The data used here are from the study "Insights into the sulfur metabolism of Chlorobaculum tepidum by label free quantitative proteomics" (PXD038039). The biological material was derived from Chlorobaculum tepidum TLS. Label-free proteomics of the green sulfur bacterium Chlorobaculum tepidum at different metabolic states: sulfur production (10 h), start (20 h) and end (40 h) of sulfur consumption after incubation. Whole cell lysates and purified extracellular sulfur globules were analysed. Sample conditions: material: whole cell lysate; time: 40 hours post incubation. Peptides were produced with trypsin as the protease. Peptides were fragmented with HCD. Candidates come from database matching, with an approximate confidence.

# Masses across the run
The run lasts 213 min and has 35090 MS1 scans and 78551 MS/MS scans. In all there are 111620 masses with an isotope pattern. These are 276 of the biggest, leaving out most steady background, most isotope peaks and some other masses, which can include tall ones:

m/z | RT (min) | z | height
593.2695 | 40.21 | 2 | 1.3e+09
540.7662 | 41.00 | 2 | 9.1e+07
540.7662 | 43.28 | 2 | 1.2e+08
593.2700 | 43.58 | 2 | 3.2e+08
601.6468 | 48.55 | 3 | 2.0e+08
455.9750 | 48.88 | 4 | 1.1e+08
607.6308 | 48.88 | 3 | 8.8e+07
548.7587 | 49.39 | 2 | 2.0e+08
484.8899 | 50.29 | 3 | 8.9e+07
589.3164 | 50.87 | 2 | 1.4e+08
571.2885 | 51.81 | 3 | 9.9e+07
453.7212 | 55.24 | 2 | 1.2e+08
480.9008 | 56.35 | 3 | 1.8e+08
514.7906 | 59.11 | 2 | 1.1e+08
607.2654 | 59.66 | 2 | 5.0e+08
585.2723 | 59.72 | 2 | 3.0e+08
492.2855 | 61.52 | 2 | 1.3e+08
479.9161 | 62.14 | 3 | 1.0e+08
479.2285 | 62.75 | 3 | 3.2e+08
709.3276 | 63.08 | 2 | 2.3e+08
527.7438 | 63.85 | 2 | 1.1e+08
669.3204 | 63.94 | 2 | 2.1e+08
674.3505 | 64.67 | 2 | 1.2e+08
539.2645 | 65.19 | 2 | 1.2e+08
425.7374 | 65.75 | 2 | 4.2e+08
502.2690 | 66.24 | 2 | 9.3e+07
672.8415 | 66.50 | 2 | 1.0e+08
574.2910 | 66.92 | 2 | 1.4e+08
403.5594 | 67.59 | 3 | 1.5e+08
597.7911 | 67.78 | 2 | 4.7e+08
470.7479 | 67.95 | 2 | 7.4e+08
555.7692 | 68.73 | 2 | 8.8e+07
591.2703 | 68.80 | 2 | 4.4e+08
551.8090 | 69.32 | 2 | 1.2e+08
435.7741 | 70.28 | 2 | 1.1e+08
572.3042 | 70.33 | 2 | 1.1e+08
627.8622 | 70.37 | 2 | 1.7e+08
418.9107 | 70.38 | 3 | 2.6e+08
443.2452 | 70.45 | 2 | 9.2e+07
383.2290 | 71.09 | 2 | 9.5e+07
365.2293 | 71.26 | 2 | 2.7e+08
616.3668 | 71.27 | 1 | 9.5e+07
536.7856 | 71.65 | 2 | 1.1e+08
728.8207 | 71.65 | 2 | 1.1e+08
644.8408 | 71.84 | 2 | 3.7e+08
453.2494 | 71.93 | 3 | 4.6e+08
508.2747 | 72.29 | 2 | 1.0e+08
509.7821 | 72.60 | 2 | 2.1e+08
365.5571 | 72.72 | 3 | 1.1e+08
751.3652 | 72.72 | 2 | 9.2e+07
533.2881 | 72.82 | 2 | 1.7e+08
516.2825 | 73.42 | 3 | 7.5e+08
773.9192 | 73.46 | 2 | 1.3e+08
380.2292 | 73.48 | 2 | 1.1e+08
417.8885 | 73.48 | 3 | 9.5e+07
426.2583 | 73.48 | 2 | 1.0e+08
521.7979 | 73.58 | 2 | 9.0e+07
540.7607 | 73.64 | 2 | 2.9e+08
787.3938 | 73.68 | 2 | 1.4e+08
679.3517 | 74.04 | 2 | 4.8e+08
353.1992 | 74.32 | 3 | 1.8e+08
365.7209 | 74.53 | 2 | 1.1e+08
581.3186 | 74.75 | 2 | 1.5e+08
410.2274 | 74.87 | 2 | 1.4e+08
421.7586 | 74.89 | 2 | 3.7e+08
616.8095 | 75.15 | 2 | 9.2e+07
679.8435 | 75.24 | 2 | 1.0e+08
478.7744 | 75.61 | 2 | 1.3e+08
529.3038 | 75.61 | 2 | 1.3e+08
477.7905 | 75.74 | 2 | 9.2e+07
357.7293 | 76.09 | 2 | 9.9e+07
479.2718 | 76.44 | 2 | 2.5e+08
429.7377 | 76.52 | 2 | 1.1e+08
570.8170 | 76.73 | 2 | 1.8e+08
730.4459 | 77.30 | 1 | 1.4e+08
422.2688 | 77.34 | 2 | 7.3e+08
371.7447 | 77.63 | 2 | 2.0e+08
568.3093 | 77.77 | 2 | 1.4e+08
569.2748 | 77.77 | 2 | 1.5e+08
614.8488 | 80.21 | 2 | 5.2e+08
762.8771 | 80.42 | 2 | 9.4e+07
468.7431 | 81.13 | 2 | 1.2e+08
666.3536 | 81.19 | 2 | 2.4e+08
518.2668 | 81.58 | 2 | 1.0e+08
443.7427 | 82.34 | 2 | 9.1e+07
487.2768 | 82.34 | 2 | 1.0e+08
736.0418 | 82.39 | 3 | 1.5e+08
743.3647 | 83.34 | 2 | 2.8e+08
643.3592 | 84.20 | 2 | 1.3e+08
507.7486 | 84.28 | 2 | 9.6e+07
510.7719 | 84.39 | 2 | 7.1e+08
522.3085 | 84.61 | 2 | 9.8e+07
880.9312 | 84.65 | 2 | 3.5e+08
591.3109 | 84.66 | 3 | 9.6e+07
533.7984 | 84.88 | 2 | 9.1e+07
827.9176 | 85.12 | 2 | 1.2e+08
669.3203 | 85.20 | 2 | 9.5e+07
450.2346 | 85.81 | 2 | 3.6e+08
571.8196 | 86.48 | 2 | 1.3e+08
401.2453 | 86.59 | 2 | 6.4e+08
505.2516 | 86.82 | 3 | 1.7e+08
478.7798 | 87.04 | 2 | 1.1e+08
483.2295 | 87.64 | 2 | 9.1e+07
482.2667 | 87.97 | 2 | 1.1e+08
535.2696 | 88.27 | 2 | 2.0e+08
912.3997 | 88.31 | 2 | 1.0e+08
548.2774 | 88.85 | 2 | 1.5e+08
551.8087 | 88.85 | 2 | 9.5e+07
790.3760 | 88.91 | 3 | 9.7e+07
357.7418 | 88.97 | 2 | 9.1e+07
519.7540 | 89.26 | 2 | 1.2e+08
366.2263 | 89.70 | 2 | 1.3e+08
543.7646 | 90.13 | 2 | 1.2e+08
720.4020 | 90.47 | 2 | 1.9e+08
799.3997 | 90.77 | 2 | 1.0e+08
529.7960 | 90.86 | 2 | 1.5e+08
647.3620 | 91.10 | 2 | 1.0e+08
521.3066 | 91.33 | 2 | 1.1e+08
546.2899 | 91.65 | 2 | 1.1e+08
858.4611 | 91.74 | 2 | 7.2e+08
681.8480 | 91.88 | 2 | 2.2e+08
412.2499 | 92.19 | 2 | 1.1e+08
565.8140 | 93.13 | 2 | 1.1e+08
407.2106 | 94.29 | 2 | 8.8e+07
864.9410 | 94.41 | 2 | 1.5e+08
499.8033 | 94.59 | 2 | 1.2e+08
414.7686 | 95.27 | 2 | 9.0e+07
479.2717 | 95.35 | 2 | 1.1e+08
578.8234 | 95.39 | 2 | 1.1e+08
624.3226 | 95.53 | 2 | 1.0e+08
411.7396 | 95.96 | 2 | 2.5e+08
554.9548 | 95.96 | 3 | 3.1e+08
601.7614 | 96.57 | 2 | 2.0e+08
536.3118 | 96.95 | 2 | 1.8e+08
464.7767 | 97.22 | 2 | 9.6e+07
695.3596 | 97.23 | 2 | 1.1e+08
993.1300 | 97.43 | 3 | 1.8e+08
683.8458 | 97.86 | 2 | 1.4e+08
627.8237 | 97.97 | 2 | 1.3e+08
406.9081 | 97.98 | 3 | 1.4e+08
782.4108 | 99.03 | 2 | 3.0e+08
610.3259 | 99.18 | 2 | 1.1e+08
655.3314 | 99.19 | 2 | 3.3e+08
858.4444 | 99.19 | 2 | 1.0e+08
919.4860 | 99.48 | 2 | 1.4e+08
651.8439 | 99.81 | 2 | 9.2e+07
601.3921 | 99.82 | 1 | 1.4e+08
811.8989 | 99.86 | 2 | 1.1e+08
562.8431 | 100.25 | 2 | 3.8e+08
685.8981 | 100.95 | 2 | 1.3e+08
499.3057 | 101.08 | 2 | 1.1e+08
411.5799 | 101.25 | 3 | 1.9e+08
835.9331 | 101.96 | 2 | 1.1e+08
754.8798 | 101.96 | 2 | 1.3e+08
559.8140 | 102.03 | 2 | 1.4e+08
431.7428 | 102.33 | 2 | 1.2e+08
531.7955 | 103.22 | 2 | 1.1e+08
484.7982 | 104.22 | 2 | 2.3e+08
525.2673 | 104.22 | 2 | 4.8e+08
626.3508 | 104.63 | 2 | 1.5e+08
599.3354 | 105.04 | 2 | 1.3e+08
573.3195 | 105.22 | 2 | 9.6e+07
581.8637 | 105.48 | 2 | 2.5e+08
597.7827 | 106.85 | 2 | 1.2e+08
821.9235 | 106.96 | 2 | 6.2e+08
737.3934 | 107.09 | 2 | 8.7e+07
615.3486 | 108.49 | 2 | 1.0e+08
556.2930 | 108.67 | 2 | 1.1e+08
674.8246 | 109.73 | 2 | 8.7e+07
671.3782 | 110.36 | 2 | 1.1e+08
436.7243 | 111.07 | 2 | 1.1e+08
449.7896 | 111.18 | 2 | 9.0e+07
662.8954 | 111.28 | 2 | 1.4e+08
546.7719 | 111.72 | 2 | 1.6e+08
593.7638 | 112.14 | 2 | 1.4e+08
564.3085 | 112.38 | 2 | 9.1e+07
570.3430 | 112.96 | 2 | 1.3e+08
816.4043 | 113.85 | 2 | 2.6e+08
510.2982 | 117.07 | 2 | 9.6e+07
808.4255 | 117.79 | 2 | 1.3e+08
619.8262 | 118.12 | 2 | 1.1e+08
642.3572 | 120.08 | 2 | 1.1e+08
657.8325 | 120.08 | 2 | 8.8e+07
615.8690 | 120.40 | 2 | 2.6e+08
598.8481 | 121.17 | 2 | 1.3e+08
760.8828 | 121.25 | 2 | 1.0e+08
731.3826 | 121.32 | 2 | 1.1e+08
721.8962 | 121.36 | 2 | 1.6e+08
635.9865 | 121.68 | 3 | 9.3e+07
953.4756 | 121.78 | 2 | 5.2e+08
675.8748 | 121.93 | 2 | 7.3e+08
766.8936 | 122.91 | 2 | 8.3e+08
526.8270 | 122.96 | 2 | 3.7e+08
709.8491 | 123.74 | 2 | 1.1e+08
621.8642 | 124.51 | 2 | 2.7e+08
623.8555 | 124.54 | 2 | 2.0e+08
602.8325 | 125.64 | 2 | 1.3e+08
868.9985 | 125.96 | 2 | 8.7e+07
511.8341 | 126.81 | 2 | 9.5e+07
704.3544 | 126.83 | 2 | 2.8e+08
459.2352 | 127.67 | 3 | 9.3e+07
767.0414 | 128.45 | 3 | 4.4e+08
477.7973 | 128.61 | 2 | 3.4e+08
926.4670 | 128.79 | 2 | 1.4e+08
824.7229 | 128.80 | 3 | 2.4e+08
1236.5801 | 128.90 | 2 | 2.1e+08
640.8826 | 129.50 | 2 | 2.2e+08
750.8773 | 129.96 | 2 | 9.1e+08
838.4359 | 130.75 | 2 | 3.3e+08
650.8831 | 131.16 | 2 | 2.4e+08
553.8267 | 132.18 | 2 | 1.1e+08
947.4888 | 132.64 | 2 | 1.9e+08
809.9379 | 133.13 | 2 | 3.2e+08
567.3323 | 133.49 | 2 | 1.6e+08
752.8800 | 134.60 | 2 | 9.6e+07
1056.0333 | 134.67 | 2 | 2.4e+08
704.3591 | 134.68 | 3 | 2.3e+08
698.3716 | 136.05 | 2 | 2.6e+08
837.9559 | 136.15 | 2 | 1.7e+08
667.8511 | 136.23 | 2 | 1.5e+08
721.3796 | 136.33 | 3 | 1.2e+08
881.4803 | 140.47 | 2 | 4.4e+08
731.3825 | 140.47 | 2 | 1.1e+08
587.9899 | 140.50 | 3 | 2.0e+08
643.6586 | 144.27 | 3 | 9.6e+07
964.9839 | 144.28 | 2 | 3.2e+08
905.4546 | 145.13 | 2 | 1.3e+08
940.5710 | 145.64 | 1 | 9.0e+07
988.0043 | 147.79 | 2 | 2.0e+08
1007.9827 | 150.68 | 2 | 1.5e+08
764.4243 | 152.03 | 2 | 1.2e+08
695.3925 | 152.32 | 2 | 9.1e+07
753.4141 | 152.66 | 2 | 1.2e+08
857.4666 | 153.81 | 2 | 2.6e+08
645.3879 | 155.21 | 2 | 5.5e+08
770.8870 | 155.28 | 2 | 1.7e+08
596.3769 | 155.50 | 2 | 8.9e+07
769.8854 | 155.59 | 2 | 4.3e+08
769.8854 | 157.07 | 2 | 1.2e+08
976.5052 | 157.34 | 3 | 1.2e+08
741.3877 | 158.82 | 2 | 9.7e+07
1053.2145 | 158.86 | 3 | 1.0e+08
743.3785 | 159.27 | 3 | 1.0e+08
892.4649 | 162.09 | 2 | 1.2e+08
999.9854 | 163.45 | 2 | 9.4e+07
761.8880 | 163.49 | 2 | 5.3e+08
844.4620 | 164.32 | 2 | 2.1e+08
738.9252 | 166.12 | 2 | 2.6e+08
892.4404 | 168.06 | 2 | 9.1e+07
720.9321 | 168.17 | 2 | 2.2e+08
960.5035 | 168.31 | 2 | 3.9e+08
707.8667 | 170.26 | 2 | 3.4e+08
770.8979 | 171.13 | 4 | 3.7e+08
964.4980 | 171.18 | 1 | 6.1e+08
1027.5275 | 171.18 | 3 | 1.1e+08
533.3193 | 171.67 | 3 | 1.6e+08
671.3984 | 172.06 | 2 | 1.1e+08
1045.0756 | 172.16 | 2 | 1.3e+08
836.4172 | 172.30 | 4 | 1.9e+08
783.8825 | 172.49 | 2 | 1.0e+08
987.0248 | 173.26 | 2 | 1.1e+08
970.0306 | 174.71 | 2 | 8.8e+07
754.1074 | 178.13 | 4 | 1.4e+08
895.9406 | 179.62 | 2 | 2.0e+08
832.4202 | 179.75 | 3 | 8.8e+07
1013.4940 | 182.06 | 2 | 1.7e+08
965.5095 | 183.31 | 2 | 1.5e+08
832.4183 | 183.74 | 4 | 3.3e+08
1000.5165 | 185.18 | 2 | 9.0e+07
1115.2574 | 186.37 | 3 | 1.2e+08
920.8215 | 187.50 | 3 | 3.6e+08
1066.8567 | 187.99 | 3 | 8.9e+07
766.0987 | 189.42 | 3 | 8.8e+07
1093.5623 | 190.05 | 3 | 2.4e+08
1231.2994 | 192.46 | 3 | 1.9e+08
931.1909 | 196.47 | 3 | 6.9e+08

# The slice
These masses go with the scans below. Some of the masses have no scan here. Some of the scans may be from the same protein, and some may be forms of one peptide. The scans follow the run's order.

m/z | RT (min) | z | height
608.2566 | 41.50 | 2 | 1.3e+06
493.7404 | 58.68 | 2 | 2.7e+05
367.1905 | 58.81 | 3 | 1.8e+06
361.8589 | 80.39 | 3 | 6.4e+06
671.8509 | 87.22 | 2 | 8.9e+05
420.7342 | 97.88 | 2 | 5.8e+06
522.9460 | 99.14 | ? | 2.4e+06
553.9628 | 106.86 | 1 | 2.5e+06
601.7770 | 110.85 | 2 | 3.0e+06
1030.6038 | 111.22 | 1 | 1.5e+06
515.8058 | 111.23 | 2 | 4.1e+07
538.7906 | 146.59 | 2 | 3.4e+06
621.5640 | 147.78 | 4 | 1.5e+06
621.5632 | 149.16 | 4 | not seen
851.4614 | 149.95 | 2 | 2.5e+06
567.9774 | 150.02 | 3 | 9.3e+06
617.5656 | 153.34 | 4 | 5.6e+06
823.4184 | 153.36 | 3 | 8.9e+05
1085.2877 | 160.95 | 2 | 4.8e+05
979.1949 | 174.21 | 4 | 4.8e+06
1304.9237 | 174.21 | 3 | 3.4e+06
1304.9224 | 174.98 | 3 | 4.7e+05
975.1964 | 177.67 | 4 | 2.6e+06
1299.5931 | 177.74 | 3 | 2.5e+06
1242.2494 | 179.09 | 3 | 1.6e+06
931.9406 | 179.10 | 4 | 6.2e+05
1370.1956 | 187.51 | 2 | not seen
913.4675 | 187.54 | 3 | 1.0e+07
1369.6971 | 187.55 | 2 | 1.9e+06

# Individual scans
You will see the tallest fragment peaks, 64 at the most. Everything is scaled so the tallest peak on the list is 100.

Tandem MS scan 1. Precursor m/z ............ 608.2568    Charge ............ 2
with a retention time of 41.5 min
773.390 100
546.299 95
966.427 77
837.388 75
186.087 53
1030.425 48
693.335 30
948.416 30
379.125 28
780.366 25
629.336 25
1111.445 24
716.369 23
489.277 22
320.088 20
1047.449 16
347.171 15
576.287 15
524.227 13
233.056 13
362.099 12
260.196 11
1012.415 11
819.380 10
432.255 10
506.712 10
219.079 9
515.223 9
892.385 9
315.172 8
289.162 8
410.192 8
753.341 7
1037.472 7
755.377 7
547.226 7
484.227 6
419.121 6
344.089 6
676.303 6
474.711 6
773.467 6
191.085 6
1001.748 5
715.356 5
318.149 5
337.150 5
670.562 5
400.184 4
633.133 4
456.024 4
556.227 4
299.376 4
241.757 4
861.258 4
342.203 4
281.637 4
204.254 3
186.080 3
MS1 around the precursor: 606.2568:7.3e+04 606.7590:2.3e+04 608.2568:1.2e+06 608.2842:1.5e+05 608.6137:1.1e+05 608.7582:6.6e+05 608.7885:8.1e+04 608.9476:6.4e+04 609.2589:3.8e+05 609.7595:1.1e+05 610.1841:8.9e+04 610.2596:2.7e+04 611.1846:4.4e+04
Rank 1: unassigned

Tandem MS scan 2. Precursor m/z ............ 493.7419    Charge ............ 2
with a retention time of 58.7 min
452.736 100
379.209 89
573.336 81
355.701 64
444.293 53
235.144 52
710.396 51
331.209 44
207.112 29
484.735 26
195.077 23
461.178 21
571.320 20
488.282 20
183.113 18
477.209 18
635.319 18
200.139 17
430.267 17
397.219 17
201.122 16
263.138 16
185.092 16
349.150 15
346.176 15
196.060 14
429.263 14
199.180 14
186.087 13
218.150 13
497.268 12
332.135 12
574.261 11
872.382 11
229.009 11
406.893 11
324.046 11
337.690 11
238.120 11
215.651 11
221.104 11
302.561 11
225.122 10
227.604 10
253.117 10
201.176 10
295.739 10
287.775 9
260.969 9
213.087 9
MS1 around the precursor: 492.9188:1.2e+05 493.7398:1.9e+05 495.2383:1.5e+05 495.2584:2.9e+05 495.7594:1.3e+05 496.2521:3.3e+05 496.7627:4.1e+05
Rank 1: EM(+15.99)HELGVR - strong, 95%
Protein: CRISPR-associated protein, CT1975 family (CT1975, Q8KB23)
What each peak is:
- 213.087: b2-64
- 331.209: y3
- 355.701: y6(2+)
- 444.293: y4
- 484.735: precursor-18(2+)
- 573.336: y5
- 710.396: y6

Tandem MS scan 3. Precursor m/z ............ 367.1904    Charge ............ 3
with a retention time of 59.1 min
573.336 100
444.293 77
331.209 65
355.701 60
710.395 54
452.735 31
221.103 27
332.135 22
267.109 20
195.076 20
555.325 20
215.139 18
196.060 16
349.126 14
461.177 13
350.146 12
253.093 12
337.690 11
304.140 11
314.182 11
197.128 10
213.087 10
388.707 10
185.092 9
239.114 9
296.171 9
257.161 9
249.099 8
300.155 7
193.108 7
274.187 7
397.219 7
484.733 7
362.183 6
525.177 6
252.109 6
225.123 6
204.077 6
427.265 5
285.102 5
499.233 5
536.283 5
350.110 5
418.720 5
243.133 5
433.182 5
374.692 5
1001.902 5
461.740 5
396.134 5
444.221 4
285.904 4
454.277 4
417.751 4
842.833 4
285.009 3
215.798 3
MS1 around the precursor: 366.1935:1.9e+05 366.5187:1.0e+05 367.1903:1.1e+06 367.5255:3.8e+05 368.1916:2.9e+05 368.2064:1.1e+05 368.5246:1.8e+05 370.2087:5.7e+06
Relative to scan 2, this peptide measures about 113.08 Da heavier. Recurring here: scan 2's y3, y4, y5, y6 and y6(2+).
Rank 1: LEM(+15.99)HELGVR - very strong, 99%
Protein: CRISPR-associated protein, CT1975 family (CT1975, Q8KB23)
What each peak is:
- 215.139: a2
- 225.123: b2-18
- 239.114: internal-HE-28
- 243.133: b2
- 249.099: internal-HE-18
- 257.161: y2-17
- 267.109: internal-HE
- 274.187: y2
- 285.102: internal-M(+15.99)H
- 300.155: internal-ELG
- 314.182: y3-17
- 331.209: y3
- 355.701: y6(2+)
- 427.265: y4-17
- 444.293: y4
- 484.733: y8-18(2+)
- 555.325: y5-18
- 573.336: y5
- 710.395: y6

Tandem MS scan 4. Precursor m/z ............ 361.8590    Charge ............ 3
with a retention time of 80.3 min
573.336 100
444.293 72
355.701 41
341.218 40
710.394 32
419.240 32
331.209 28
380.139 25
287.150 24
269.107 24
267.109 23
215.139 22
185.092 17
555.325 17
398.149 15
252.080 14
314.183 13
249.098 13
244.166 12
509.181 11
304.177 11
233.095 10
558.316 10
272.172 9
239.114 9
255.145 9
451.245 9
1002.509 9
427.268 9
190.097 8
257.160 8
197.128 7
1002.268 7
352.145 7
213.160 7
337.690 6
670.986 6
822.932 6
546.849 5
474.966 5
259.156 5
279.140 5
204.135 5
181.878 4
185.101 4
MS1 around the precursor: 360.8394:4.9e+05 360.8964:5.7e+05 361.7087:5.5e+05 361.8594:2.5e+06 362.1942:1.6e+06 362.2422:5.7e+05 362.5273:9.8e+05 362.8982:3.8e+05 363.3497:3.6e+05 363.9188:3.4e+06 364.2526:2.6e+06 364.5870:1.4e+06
Relative to scan 3, this peptide measures about 15.99 Da lighter. Shared peaks include that scan's y3, y4, y5, y6 and y6(2+).
Rank 1: LEMHELGVR - very strong, 99%
Protein: CRISPR-associated protein, CT1975 family (CT1975, Q8KB23)
What each peak is:
- 215.139: a2
- 239.114: internal-HE-28
- 249.098: internal-HE-18
- 257.160: y2-17
- 267.109: internal-HE
- 269.107: internal-MH
- 314.183: y3-17
- 331.209: y3
- 355.701: y6(2+)
- 380.139: internal-EMH-18
- 398.149: internal-EMH
- 427.268: y4-17
- 444.293: y4
- 555.325: y5-18
- 573.336: y5
- 710.394: y6

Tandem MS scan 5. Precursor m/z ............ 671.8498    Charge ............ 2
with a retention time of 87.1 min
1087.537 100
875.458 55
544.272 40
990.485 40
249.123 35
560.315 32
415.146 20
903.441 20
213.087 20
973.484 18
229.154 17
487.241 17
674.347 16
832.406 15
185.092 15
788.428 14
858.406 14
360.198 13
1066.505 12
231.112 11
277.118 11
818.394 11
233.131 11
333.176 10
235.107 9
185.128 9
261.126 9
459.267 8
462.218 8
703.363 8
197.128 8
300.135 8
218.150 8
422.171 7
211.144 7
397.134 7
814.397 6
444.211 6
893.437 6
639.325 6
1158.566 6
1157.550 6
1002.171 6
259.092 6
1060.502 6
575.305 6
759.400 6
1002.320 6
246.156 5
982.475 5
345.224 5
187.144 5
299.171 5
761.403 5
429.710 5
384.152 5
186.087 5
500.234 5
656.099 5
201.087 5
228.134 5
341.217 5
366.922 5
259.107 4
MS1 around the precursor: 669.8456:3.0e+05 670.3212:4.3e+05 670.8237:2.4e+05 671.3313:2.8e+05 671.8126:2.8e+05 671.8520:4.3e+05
Rank 1: no peptide assigned

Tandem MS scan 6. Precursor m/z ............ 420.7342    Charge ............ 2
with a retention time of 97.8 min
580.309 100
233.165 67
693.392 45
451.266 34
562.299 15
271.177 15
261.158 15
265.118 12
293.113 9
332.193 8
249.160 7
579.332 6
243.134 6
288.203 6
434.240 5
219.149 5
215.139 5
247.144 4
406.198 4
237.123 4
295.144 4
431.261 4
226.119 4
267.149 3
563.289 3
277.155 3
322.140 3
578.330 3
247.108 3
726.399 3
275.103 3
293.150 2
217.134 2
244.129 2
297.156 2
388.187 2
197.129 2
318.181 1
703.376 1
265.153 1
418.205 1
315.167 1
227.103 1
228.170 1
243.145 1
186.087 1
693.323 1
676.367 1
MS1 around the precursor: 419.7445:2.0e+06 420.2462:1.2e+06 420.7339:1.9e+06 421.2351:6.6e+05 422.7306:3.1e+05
Rank 1: no peptide assigned

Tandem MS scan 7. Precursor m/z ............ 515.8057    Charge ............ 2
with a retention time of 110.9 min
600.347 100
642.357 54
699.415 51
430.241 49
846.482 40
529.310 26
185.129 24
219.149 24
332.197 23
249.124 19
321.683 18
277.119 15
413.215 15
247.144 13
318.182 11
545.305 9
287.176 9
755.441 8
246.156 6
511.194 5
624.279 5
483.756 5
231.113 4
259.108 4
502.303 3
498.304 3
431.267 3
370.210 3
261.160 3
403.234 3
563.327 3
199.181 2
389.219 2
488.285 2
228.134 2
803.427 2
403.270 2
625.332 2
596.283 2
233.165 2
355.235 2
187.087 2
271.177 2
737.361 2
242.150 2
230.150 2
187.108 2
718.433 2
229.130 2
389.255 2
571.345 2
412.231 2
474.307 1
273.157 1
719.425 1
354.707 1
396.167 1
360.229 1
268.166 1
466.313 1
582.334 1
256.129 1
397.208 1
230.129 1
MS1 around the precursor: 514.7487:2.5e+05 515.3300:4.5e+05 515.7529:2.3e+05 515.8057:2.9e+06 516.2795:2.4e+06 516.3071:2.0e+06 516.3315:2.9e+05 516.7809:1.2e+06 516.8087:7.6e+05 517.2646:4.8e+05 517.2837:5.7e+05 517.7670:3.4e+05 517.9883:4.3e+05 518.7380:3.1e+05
Rank 1: ALFVAVPSAR - very strong, 99%
Protein: CRISPR-associated protein, CT1975 family (CT1975, Q8KB23)
What each peak is:
- 185.129: b2
- 219.149: internal-FV-28
- 229.130: y2-17
- 233.165: internal-LF-28
- 246.156: y2
- 247.144: internal-FV
- 256.129: internal-PSA
- 261.160: internal-LF
- 268.166: internal-AVP
- 318.182: internal-FVA
- 332.197: b3
- 360.229: internal-LFV
- 403.270: a4
- 412.231: y4-18
- 413.215: y4-17
- 430.241: y4
- 431.267: b4
- 474.307: a5
- 502.303: b5
- 529.310: y5
- 582.334: y6-18
- 600.347: y6
- 699.415: y7
- 846.482: y8
Likely also present: EFLPGLEAR (2+, m/z 516.28): b2 277.119, y4 488.285, y5 545.305, y6 642.357, y7 755.441

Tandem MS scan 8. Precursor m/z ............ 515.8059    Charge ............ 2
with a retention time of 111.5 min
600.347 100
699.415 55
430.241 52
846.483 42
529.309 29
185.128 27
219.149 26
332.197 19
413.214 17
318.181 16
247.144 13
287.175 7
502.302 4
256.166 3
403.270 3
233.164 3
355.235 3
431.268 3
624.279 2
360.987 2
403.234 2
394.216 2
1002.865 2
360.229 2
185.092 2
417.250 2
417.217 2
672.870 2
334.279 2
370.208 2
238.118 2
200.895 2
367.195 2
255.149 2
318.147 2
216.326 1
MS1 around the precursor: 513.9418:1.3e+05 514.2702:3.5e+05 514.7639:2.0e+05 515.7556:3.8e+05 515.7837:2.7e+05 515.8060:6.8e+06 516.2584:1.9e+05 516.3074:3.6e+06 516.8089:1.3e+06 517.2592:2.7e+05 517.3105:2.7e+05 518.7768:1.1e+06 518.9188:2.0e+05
Same precursor as scan 7. Shared peaks include that scan's b3, b4, b5, y4, y5, y6, y7 and y8.
Rank 1: ALFVAVPSAR - very strong, 99%
Protein: CRISPR-associated protein, CT1975 family (CT1975, Q8KB23)
What each peak is:
- 185.092: internal-PS
- 185.128: b2
- 219.149: internal-FV-28
- 247.144: internal-FV
- 318.181: internal-FVA
- 332.197: b3
- 360.229: internal-LFV
- 403.270: a4
- 413.214: y4-17
- 417.250: internal-FVAV
- 430.241: y4
- 431.268: b4
- 502.302: b5
- 529.309: y5
- 600.347: y6
- 699.415: y7
- 846.483: y8

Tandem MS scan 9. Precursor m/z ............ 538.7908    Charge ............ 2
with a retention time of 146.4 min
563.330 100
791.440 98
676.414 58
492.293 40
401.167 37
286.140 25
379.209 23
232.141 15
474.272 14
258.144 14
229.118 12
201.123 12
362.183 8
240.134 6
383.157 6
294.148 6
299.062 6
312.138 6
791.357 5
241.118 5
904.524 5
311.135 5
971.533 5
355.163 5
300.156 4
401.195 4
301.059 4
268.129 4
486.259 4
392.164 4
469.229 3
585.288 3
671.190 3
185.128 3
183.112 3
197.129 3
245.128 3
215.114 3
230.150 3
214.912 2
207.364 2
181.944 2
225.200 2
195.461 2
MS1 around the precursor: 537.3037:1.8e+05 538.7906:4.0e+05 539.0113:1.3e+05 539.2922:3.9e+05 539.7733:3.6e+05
Rank 1: DGLDIALFGR - very strong, 99%
Protein: CRISPR-associated protein, CT1975 family (CT1975, Q8KB23)
What each peak is:
- 185.128: internal-IA
- 201.123: internal-LD-28
- 215.114: y2-17
- 229.118: internal-LD
- 232.141: y2
- 258.144: a3
- 268.129: b3-18
- 286.140: b3
- 300.156: internal-DIA
- 362.183: y3-17
- 379.209: y3
- 383.157: b4-18
- 401.167: b4
- 492.293: y4
- 563.330: y5
- 585.288: b6
- 676.414: y6
- 791.440: y7
- 904.524: y8

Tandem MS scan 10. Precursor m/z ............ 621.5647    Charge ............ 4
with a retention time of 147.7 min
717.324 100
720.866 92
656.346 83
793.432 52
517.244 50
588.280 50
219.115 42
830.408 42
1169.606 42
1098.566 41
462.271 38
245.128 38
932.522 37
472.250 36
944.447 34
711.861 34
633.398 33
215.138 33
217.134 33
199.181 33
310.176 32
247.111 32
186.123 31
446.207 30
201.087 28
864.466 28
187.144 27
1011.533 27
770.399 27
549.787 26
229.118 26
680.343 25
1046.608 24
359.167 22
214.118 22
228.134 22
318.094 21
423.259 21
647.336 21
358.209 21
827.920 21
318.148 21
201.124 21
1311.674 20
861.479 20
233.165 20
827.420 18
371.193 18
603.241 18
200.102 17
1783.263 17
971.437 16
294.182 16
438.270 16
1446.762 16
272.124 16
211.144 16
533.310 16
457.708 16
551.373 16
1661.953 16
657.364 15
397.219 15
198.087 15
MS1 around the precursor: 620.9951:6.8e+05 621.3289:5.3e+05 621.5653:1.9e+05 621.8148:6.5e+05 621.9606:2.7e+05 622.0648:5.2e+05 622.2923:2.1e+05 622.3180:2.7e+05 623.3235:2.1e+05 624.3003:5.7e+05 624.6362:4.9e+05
Rank 1: M(+15.99)VAQAAELNVEAAASFAHAISTHK - very strong, 99%
Protein: CRISPR-associated protein, CT1975 family (CT1975, Q8KB23)
What each peak is:
- 186.123: internal-NV-28
- 200.102: internal-AQ
- 201.087: internal-AE
- 201.124: internal-IS
- 214.118: internal-NV
- 219.115: a2
- 228.134: internal-LN
- 229.118: internal-VE
- 247.111: b2
- 272.124: internal-AAE
- 318.148: b3
- 371.193: internal-VEAA
- 397.219: y7(2+)
- 446.207: b4
- 472.250: y4
- 517.244: b5
- 549.787: y10(2+)
- 588.280: b6
- 647.336: y13-18(2+)
- 656.346: y13(2+)
- 711.861: y14-18(2+)
- 717.324: b7
- 720.866: y14(2+)
- 770.399: y15(2+)
- 793.432: y7
- 827.420: y16(2+)
- 827.920: y16(2+) iso1
- 830.408: b8
- 864.466: y8
- 944.447: b9
- 1011.533: y9
- 1098.566: y10
- 1169.606: y11
- 1311.674: y13

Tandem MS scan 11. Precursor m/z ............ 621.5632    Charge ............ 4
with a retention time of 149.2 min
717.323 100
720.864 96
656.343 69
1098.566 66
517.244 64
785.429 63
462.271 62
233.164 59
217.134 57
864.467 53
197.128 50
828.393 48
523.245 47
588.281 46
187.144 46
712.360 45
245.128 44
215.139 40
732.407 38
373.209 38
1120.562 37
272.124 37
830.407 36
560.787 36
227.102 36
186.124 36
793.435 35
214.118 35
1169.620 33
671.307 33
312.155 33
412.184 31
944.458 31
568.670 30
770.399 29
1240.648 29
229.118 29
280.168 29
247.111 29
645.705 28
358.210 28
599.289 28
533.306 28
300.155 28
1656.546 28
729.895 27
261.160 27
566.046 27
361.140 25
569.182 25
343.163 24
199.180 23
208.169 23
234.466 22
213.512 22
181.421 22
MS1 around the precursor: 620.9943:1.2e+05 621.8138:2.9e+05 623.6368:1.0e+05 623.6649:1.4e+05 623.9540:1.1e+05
The same precursor as scan 10. Recurring here: that scan's b8, b9, y7, y8, y10, y13(2+), y14(2+) and y15(2+).
Rank 1: M(+15.99)VAQAAELNVEAAASFAHAISTHK - very strong, 99%
Protein: CRISPR-associated protein, CT1975 family (CT1975, Q8KB23)
What each peak is:
- 214.118: internal-AAA
- 247.111: b2
- 272.124: internal-AAE
- 300.155: internal-VEA
- 343.163: internal-NVE
- 373.209: internal-AIST
- 517.244: b5
- 588.281: b6
- 656.343: y13(2+)
- 712.360: y14-17(2+)
- 717.323: b7
- 720.864: y14(2+)
- 770.399: y15(2+)
- 793.435: y7
- 830.407: b8
- 864.467: y8
- 944.458: b9
- 1098.566: y10
- 1240.648: y12

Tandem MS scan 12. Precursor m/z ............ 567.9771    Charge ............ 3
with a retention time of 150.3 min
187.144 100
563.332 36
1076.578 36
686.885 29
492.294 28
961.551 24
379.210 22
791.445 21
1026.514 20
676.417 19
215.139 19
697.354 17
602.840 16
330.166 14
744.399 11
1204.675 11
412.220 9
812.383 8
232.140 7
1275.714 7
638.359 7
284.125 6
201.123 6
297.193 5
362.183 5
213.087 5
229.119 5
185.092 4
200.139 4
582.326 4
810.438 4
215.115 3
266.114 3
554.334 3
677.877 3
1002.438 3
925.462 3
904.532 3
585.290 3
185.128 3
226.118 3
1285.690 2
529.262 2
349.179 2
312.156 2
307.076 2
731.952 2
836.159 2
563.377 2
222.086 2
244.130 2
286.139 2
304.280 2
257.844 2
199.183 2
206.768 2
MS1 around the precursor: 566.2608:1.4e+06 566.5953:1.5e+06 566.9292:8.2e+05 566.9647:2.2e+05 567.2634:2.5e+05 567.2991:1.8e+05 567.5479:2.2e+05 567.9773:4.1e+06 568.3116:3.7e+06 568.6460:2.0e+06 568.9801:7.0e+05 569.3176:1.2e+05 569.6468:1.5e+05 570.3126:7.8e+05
Relative to scan 9, the neutral mass is about 625.34 Da heavier. The peaks in common include scan 9's y2, y3, y4, y5, y6, y7 and y8. Shifted by that mass: that scan's b4 to 1026.514 (b10 here).
Rank 1: TLDPAKDGLDIALFGR - very strong, 99%
Protein: CRISPR-associated protein, CT1975 family (CT1975, Q8KB23)
What each peak is:
- 185.092: internal-DP-28
- 185.128: internal-IA
- 187.144: a2
- 200.139: internal-AK
- 201.123: internal-LD-28
- 213.087: internal-DP
- 215.115: y2-17
- 215.139: b2
- 229.119: internal-LD
- 232.140: y2
- 244.130: internal-KD
- 284.125: internal-DPA
- 286.139: internal-DGL
- 297.193: internal-PAK
- 312.156: b3-18
- 330.166: b3
- 362.183: y3-17
- 379.210: y3
- 412.220: internal-DPAK
- 492.294: y4
- 563.332: y5
- 582.326: internal-PAKDGL
- 602.840: y11(2+)
- 638.359: y12(2+)
- 676.417: y6
- 677.877: y13-18(2+)
- 686.885: y13(2+)
- 744.399: y14(2+)
- 791.445: y7
- 904.532: y8
- 961.551: y9
- 1026.514: b10
- 1076.578: y10
- 1204.675: y11
- 1275.714: y12

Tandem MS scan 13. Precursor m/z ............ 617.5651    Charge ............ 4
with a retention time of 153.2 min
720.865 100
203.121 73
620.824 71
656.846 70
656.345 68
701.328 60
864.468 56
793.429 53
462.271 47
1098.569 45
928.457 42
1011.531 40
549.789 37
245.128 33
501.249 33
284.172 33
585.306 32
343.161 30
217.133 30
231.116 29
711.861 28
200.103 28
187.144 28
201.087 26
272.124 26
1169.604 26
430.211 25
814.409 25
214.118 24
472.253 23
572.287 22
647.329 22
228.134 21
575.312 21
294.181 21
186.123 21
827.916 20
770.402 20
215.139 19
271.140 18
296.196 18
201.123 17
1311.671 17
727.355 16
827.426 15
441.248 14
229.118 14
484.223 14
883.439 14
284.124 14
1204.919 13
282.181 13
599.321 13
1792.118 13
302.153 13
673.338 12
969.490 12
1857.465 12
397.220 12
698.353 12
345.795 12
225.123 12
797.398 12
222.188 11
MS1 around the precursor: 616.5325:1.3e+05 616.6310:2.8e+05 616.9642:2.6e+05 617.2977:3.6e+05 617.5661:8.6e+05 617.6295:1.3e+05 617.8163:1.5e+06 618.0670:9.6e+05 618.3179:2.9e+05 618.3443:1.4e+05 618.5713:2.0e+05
Against scan 11, this peptide measures about 15.99 Da lighter. Shared peaks include scan 11's y7, y8, y10, y13(2+), y14(2+) and y15(2+). Moved by the same mass: scan 11's b2 to 231.116, b5 to 501.249, b6 to 572.287, b7 to 701.328, b8 to 814.409.
Rank 1: MVAQAAELNVEAAASFAHAISTHK - very strong, 99%
Protein: CRISPR-associated protein, CT1975 family (CT1975, Q8KB23)
What each peak is:
- 186.123: internal-NV-28
- 200.103: internal-AQ
- 201.087: internal-AE
- 201.123: internal-IS
- 203.121: a2
- 214.118: internal-NV
- 228.134: internal-LN
- 229.118: internal-VE
- 231.116: b2
- 271.140: internal-AQA
- 272.124: internal-AAE
- 284.172: y2
- 302.153: b3
- 343.161: internal-NVE
- 397.220: y7(2+)
- 430.211: b4
- 472.253: y4
- 484.223: b5-17
- 501.249: b5
- 549.789: y10(2+)
- 572.287: b6
- 585.306: y11(2+)
- 620.824: y12(2+)
- 656.345: y13(2+)
- 656.846: y13(2+) iso1
- 673.338: a7
- 701.328: b7
- 711.861: y14-18(2+)
- 720.865: y14(2+)
- 770.402: y15(2+)
- 793.429: y7
- 814.409: b8
- 827.426: y16(2+)
- 864.468: y8
- 928.457: b9
- 1011.531: y9
- 1098.569: y10
- 1169.604: y11
- 1311.671: y13

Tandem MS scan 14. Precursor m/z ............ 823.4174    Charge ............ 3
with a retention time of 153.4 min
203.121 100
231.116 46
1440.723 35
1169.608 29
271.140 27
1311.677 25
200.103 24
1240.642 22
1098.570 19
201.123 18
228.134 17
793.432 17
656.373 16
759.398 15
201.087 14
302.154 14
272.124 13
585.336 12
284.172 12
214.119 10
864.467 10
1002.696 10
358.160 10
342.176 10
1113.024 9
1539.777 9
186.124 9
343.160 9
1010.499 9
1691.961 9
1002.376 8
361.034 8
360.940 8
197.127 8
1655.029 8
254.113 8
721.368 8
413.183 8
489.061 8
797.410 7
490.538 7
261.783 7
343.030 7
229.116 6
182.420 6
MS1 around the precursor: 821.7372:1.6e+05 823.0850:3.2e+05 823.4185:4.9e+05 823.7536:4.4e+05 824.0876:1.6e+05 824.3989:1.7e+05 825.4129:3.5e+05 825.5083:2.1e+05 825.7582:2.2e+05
Rank 1: MVAQAAELNVEAAASFAHAISTHK with an M+1 precursor - very strong, 98%
Protein: CRISPR-associated protein, CT1975 family (CT1975, Q8KB23)
What each peak is:
- 186.124: internal-NV-28
- 200.103: internal-AQ
- 201.087: internal-AE
- 201.123: internal-IS
- 203.121: a2
- 214.119: internal-NV
- 228.134: internal-LN
- 229.116: internal-VE
- 231.116: b2
- 254.113: internal-AAE-18
- 271.140: internal-AQA
- 272.124: internal-AAE
- 284.172: y2
- 302.154: b3
- 342.176: internal-AQAA
- 343.160: internal-NVE
- 413.183: b4-17
- 585.336: y5
- 656.373: y6
- 793.432: y7
- 864.467: y8
- 1010.499: b10-17
- 1098.570: y10
- 1169.608: y11
- 1240.642: y12
- 1311.677: y13
- 1440.723: y14

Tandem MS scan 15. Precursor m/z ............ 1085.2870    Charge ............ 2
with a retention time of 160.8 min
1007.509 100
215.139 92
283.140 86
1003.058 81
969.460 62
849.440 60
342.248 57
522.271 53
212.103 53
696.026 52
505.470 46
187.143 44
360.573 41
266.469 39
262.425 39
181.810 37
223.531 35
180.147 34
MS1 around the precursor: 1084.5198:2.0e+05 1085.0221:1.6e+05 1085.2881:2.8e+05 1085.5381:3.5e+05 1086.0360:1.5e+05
Rank 1: unknown

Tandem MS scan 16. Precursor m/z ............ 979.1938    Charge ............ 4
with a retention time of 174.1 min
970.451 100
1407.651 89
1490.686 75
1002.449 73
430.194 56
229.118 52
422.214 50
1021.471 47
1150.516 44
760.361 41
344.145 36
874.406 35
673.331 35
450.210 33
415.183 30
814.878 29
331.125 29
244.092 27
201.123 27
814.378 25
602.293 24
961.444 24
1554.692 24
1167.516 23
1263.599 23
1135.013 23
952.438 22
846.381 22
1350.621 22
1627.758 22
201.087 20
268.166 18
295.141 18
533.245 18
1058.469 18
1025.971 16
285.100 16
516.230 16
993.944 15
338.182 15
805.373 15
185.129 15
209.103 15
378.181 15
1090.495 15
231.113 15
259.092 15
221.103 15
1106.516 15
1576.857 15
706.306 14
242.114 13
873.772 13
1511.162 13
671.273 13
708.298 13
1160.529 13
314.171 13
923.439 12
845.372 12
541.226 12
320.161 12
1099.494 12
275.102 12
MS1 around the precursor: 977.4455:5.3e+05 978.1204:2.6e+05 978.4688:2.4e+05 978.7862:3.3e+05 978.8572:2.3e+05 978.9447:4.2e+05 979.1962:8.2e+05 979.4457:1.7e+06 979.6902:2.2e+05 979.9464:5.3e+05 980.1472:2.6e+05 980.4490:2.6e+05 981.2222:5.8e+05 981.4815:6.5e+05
Rank 1: VSNEVEFFTALDDLAEEPGSAHM(+15.99)GSLEFNSATYYR with an M+1 precursor - strong, 85%
Protein: CRISPR-associated protein, CT1975 family (CT1975, Q8KB23)
What each peak is:
- 242.114: internal-PGS
- 314.171: internal-LAE
- 320.161: internal-FTA
- 331.125: internal-SNE
- 338.182: y2
- 344.145: internal-LDD
- 415.183: internal-ALDD
- 430.194: b4
- 450.210: internal-PGSAH
- 602.293: y4
- 673.331: y5
- 760.361: y6
- 805.373: b7
- 814.378: y14-64(2+)
- 814.878: y14-64(2+) iso1
- 846.381: y14(2+)
- 874.406: y7
- 952.438: b8
- 970.451: y18-64(2+)
- 993.944: y18-17(2+)
- 1002.449: y18(2+)
- 1021.471: y8
- 1106.516: b10-18
- 1150.516: y9
- 1263.599: y10
- 1350.621: y11
- 1407.651: y12
- 1490.686: y13-64
- 1554.692: y13
- 1627.758: y14-64

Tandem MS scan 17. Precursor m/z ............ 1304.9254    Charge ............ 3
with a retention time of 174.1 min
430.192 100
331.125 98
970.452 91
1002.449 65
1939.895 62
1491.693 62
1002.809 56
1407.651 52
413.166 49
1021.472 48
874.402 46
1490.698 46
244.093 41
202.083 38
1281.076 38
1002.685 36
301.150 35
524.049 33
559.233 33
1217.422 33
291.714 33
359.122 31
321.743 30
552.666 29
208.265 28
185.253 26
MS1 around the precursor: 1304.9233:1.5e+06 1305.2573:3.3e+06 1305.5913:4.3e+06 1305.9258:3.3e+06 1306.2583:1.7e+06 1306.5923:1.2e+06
Rank 1: VSNEVEFFTALDDLAEEPGSAHM(+15.99)GSLEFNSATYYR - weak, 60%
Protein: CRISPR-associated protein, CT1975 family (CT1975, Q8KB23), if the peptide is right
What each peak is:
- 301.150: b3
- 331.125: internal-SNE
- 413.166: b4-17
- 430.192: b4
- 874.402: y7
- 970.452: y18-64(2+)
- 1002.449: y18(2+)
- 1021.472: y8
- 1407.651: y12
- 1490.698: y13-64
- 1491.693: y13-64 iso1
- 1939.895: y18-64

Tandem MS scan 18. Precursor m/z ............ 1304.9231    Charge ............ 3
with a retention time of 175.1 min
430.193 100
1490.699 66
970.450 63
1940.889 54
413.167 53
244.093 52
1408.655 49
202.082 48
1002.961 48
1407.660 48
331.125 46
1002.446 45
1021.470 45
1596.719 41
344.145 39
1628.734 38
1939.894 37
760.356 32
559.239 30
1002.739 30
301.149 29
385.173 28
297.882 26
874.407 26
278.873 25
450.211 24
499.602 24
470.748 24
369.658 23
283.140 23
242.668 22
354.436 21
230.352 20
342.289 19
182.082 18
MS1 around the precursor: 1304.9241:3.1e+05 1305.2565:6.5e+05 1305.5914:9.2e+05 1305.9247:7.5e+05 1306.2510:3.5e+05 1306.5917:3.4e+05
Rank 1: VSNEVEFFTALDDLAEEPGSAHM(+15.99)GSLEFNSATYYR - weak, 60%
Protein: CRISPR-associated protein, CT1975 family (CT1975, Q8KB23), if the peptide is right
What each peak is:
- 283.140: b3-18
- 301.149: b3
- 331.125: internal-SNE
- 344.145: internal-LDD
- 413.167: b4-17
- 430.193: b4
- 450.211: internal-PGSAH
- 760.356: y6
- 874.407: y7
- 970.450: y18-64(2+)
- 1002.446: y18(2+)
- 1021.470: y8
- 1407.660: y12
- 1408.655: y12 iso1
- 1939.894: y18-64
- 1940.889: y18-64 iso1

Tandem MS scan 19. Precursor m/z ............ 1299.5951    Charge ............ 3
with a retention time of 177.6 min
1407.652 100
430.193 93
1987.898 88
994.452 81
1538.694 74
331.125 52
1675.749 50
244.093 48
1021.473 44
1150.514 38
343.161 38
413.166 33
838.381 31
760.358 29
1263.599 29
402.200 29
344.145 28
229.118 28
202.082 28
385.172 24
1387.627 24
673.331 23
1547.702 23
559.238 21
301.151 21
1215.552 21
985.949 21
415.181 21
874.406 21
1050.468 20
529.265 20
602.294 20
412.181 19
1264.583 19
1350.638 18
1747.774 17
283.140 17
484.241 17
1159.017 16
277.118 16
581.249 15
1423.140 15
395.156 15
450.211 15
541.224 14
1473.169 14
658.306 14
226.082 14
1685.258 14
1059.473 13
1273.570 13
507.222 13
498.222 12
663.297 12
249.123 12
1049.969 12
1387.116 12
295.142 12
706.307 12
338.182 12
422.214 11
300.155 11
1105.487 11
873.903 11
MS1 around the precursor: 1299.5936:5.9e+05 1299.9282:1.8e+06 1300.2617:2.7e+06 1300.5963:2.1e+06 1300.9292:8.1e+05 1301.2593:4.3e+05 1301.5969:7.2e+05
Rank 1: VSNEVEFFTALDDLAEEPGSAHMGSLEFNSATYYR - very strong, 99%
Protein: CRISPR-associated protein, CT1975 family (CT1975, Q8KB23)
What each peak is:
- 202.082: internal-SN
- 226.082: internal-NE-18
- 229.118: internal-EV
- 244.093: internal-NE
- 249.123: internal-FT
- 277.118: internal-EF
- 283.140: b3-18
- 295.142: internal-FF
- 300.155: internal-ALD
- 301.151: b3
- 331.125: internal-SNE
- 338.182: y2
- 343.161: internal-NEV
- 344.145: internal-LDD
- 402.200: a4
- 412.181: b4-18
- 413.166: b4-17
- 415.181: internal-ALDD
- 430.193: b4
- 450.211: internal-PGSAH
- 529.265: b5
- 581.249: internal-PGSAHM
- 602.294: y4
- 658.306: b6
- 673.331: y5
- 760.358: y6
- 838.381: y14(2+)
- 873.903: y15(2+)
- 874.406: y7
- 994.452: y18(2+)
- 1021.473: y8
- 1049.969: y19-18(2+)
- 1050.468: y19-17(2+)
- 1150.514: y9
- 1159.017: y21(2+)
- 1215.552: y22(2+)
- 1263.599: y10
- 1350.638: y11
- 1387.116: y25(2+)
- 1387.627: y25(2+) iso1
- 1407.652: y12
- 1473.169: y27(2+)
- 1538.694: y13
- 1675.749: y14
- 1987.898: y18

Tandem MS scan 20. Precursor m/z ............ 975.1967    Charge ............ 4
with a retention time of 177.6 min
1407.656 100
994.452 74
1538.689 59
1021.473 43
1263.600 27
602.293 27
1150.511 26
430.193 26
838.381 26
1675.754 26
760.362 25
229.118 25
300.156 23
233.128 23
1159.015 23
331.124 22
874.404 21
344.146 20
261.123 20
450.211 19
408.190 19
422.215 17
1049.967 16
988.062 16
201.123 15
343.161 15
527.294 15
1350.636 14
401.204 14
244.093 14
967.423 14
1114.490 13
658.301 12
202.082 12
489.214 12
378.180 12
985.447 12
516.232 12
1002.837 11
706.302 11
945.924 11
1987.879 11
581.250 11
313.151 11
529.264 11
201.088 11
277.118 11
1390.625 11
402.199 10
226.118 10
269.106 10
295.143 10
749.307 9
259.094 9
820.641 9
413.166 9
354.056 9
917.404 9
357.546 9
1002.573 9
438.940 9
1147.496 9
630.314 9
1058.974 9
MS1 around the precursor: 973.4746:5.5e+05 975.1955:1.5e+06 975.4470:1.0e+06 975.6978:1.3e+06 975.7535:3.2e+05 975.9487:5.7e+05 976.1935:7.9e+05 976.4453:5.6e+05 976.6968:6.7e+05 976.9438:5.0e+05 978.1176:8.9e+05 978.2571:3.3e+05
Rank 1: VSNEVEFFTALDDLAEEPGSAHMGSLEFNSATYYR with an M+1 precursor - very strong, 99%
Protein: CRISPR-associated protein, CT1975 family (CT1975, Q8KB23)
What each peak is:
- 201.088: internal-AE
- 201.123: internal-SL
- 202.082: internal-SN
- 229.118: internal-EV
- 244.093: internal-NE
- 259.094: internal-EE
- 269.106: internal-HM
- 277.118: internal-EF
- 295.143: internal-FF
- 300.156: internal-ALD
- 313.151: internal-PGSA
- 331.124: internal-SNE
- 343.161: internal-NEV
- 344.146: internal-LDD
- 401.204: internal-TALD
- 402.199: a4
- 413.166: b4-17
- 430.193: b4
- 450.211: internal-PGSAH
- 529.264: b5
- 581.250: internal-PGSAHM
- 602.293: y4
- 658.301: b6
- 760.362: y6
- 838.381: y14(2+)
- 874.404: y7
- 945.924: y17(2+)
- 985.447: y18-18(2+)
- 994.452: y18(2+)
- 1021.473: y8
- 1049.967: y19-18(2+)
- 1058.974: y19(2+)
- 1114.490: y20-18(2+)
- 1150.511: y9
- 1159.015: y21(2+)
- 1263.600: y10
- 1350.636: y11
- 1390.625: y12-17
- 1407.656: y12
- 1538.689: y13
- 1675.754: y14
- 1987.879: y18

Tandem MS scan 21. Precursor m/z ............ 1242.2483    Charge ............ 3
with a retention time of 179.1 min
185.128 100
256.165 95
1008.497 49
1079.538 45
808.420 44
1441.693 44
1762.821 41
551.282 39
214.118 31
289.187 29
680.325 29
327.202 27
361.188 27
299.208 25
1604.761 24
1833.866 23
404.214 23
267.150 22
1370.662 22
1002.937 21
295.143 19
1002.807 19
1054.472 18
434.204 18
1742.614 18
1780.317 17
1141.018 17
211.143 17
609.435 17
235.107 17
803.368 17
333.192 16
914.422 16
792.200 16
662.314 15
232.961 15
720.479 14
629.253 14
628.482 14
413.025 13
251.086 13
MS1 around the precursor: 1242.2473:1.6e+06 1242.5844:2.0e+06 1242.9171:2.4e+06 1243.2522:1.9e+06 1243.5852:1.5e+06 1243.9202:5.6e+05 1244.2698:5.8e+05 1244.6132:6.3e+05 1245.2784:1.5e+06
Rank 1: IAAAFSNDTLFFFSETEASAYAQYAAEKEFDAAK - strong, 90%
Protein: CRISPR-associated protein, CT1975 family (CT1975, Q8KB23)
What each peak is:
- 185.128: b2
- 214.118: internal-AAA
- 235.107: internal-FS
- 256.165: b3
- 267.150: internal-FF-28
- 289.187: y3
- 295.143: internal-FF
- 299.208: a4
- 327.202: b4
- 361.188: internal-AAAF
- 404.214: y4
- 434.204: internal-AYAQ
- 551.282: y5
- 662.314: y6-18
- 680.325: y6
- 808.420: y7
- 1008.497: y9
- 1079.538: y10
- 1370.662: y12
- 1441.693: y13
- 1604.761: y14
- 1762.821: b16
- 1833.866: y17

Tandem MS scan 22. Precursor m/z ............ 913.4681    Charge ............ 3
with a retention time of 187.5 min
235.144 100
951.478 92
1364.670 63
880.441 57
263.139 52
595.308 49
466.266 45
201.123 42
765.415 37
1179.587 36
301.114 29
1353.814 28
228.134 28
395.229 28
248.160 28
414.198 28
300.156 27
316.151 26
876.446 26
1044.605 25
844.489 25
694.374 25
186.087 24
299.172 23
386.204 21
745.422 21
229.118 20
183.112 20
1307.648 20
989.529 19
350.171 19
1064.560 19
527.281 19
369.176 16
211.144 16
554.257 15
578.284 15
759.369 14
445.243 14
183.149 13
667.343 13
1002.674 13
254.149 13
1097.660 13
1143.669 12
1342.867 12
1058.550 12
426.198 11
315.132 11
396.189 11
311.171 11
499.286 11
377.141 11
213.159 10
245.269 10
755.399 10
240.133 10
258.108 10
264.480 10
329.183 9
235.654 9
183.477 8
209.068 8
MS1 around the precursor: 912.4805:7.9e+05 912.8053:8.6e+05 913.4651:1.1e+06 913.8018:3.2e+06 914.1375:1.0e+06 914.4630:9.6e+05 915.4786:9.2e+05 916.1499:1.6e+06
Rank 1: YVSLDLGQLSANLGGADIADAVEAFTK - very strong, 99%
Protein: CRISPR-associated protein, CT1975 family (CT1975, Q8KB23)
What each peak is:
- 183.112: internal-SL-18
- 186.087: internal-GQ
- 201.123: internal-SL
- 229.118: internal-LD
- 235.144: a2
- 248.160: y2
- 258.108: internal-ADA
- 263.139: b2
- 299.172: internal-LGQ
- 300.156: internal-ADI
- 301.114: internal-GGAD
- 311.171: internal-QLS-18
- 316.151: internal-SLD
- 329.183: internal-QLS
- 350.171: b3
- 386.204: internal-GQLS
- 395.229: y3
- 414.198: internal-DLGQ
- 445.243: b4-18
- 466.266: y4
- 578.284: b5
- 595.308: y5
- 694.374: y6
- 765.415: y7
- 876.446: b8
- 880.441: y8
- 951.478: y9
- 989.529: b9
- 1058.550: b10-18
- 1064.560: y10
- 1179.587: y11
- 1307.648: y13
- 1364.670: y14
Likely also present: GAVNAEVTITLASGTPIVSIVTIGAVER (3+, m/z 913.51): b3 228.134, y7 745.422, y8 844.489, y10 1044.605, y11 1143.669, y13 1353.814

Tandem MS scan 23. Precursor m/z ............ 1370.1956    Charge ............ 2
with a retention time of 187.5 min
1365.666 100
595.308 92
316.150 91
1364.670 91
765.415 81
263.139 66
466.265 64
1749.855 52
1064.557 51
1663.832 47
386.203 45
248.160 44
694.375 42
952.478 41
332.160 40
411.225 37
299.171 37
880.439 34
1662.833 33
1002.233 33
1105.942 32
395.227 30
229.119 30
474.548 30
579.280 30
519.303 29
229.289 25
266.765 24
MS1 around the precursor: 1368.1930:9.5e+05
Rank 1: YVSLDLGQLSANLGGADIADAVEAFTK with an M+1 precursor - strong, 85%
Protein: CRISPR-associated protein, CT1975 family (CT1975, Q8KB23)
What each peak is:
- 229.119: internal-LD
- 248.160: y2
- 263.139: b2
- 299.171: internal-LGQ
- 316.150: internal-SLD
- 332.160: b3-18
- 386.203: internal-GQLS
- 395.227: y3
- 466.265: y4
- 595.308: y5
- 694.375: y6
- 765.415: y7
- 880.439: y8
- 1064.557: y10
- 1364.670: y14
- 1365.666: y14 iso1
- 1662.833: y17
- 1663.832: y17 iso1
- 1749.855: y18

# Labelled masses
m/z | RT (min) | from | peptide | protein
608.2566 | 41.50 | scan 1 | not assigned | -
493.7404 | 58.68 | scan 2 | EM(+15.99)HELGVR | CRISPR-associated protein, CT1975 family (Q8KB23)
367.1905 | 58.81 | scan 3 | LEM(+15.99)HELGVR | CRISPR-associated protein, CT1975 family (Q8KB23)
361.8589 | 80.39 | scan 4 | LEMHELGVR | CRISPR-associated protein, CT1975 family (Q8KB23)
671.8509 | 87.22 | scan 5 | not assigned | -
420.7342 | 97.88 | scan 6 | not assigned | -
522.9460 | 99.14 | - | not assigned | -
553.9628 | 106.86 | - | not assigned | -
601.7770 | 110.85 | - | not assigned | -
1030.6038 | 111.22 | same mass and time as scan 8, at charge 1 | ALFVAVPSAR | CRISPR-associated protein, CT1975 family (Q8KB23)
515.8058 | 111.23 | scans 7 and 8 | ALFVAVPSAR | CRISPR-associated protein, CT1975 family (Q8KB23)
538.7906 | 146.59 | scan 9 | DGLDIALFGR | CRISPR-associated protein, CT1975 family (Q8KB23)
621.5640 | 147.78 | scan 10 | M(+15.99)VAQAAELNVEAAASFAHAISTHK | CRISPR-associated protein, CT1975 family (Q8KB23)
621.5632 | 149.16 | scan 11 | M(+15.99)VAQAAELNVEAAASFAHAISTHK | CRISPR-associated protein, CT1975 family (Q8KB23)
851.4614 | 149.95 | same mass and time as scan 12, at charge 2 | TLDPAKDGLDIALFGR | CRISPR-associated protein, CT1975 family (Q8KB23)
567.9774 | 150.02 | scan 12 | TLDPAKDGLDIALFGR | CRISPR-associated protein, CT1975 family (Q8KB23)
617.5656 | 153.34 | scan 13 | MVAQAAELNVEAAASFAHAISTHK | CRISPR-associated protein, CT1975 family (Q8KB23)
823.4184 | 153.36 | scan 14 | MVAQAAELNVEAAASFAHAISTHK with an M+1 precursor | CRISPR-associated protein, CT1975 family (Q8KB23)
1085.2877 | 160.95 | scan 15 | not assigned | -
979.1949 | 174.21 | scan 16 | VSNEVEFFTALDDLAEEPGSAHM(+15.99)GSLEFNSATYYR with an M+1 precursor | CRISPR-associated protein, CT1975 family (Q8KB23)
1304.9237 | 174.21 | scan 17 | VSNEVEFFTALDDLAEEPGSAHM(+15.99)GSLEFNSATYYR (uncertain) | CRISPR-associated protein, CT1975 family (Q8KB23), if the peptide is right
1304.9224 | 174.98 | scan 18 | VSNEVEFFTALDDLAEEPGSAHM(+15.99)GSLEFNSATYYR (uncertain) | CRISPR-associated protein, CT1975 family (Q8KB23), if the peptide is right
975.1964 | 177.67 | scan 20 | VSNEVEFFTALDDLAEEPGSAHMGSLEFNSATYYR with an M+1 precursor | CRISPR-associated protein, CT1975 family (Q8KB23)
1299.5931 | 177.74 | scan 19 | VSNEVEFFTALDDLAEEPGSAHMGSLEFNSATYYR | CRISPR-associated protein, CT1975 family (Q8KB23)
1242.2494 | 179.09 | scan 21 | IAAAFSNDTLFFFSETEASAYAQYAAEKEFDAAK | CRISPR-associated protein, CT1975 family (Q8KB23)
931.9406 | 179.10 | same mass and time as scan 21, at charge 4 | IAAAFSNDTLFFFSETEASAYAQYAAEKEFDAAK | CRISPR-associated protein, CT1975 family (Q8KB23)
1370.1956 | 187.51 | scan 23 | YVSLDLGQLSANLGGADIADAVEAFTK with an M+1 precursor | CRISPR-associated protein, CT1975 family (Q8KB23)
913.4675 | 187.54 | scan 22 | YVSLDLGQLSANLGGADIADAVEAFTK | CRISPR-associated protein, CT1975 family (Q8KB23)
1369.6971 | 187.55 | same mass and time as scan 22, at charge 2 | YVSLDLGQLSANLGGADIADAVEAFTK | CRISPR-associated protein, CT1975 family (Q8KB23)

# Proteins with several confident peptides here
- Scans 2, 3, 4, 7, 8, 9, 10, 11, 12, 13, 14, 16, 19, 20, 21, 22 and 23: 9 peptides of CRISPR-associated protein, CT1975 family (CT1975, Q8KB23). These scans cover residues 56-64, 97-130 and 143-254 of its 348 residues. Scans 17 and 18 may belong here too.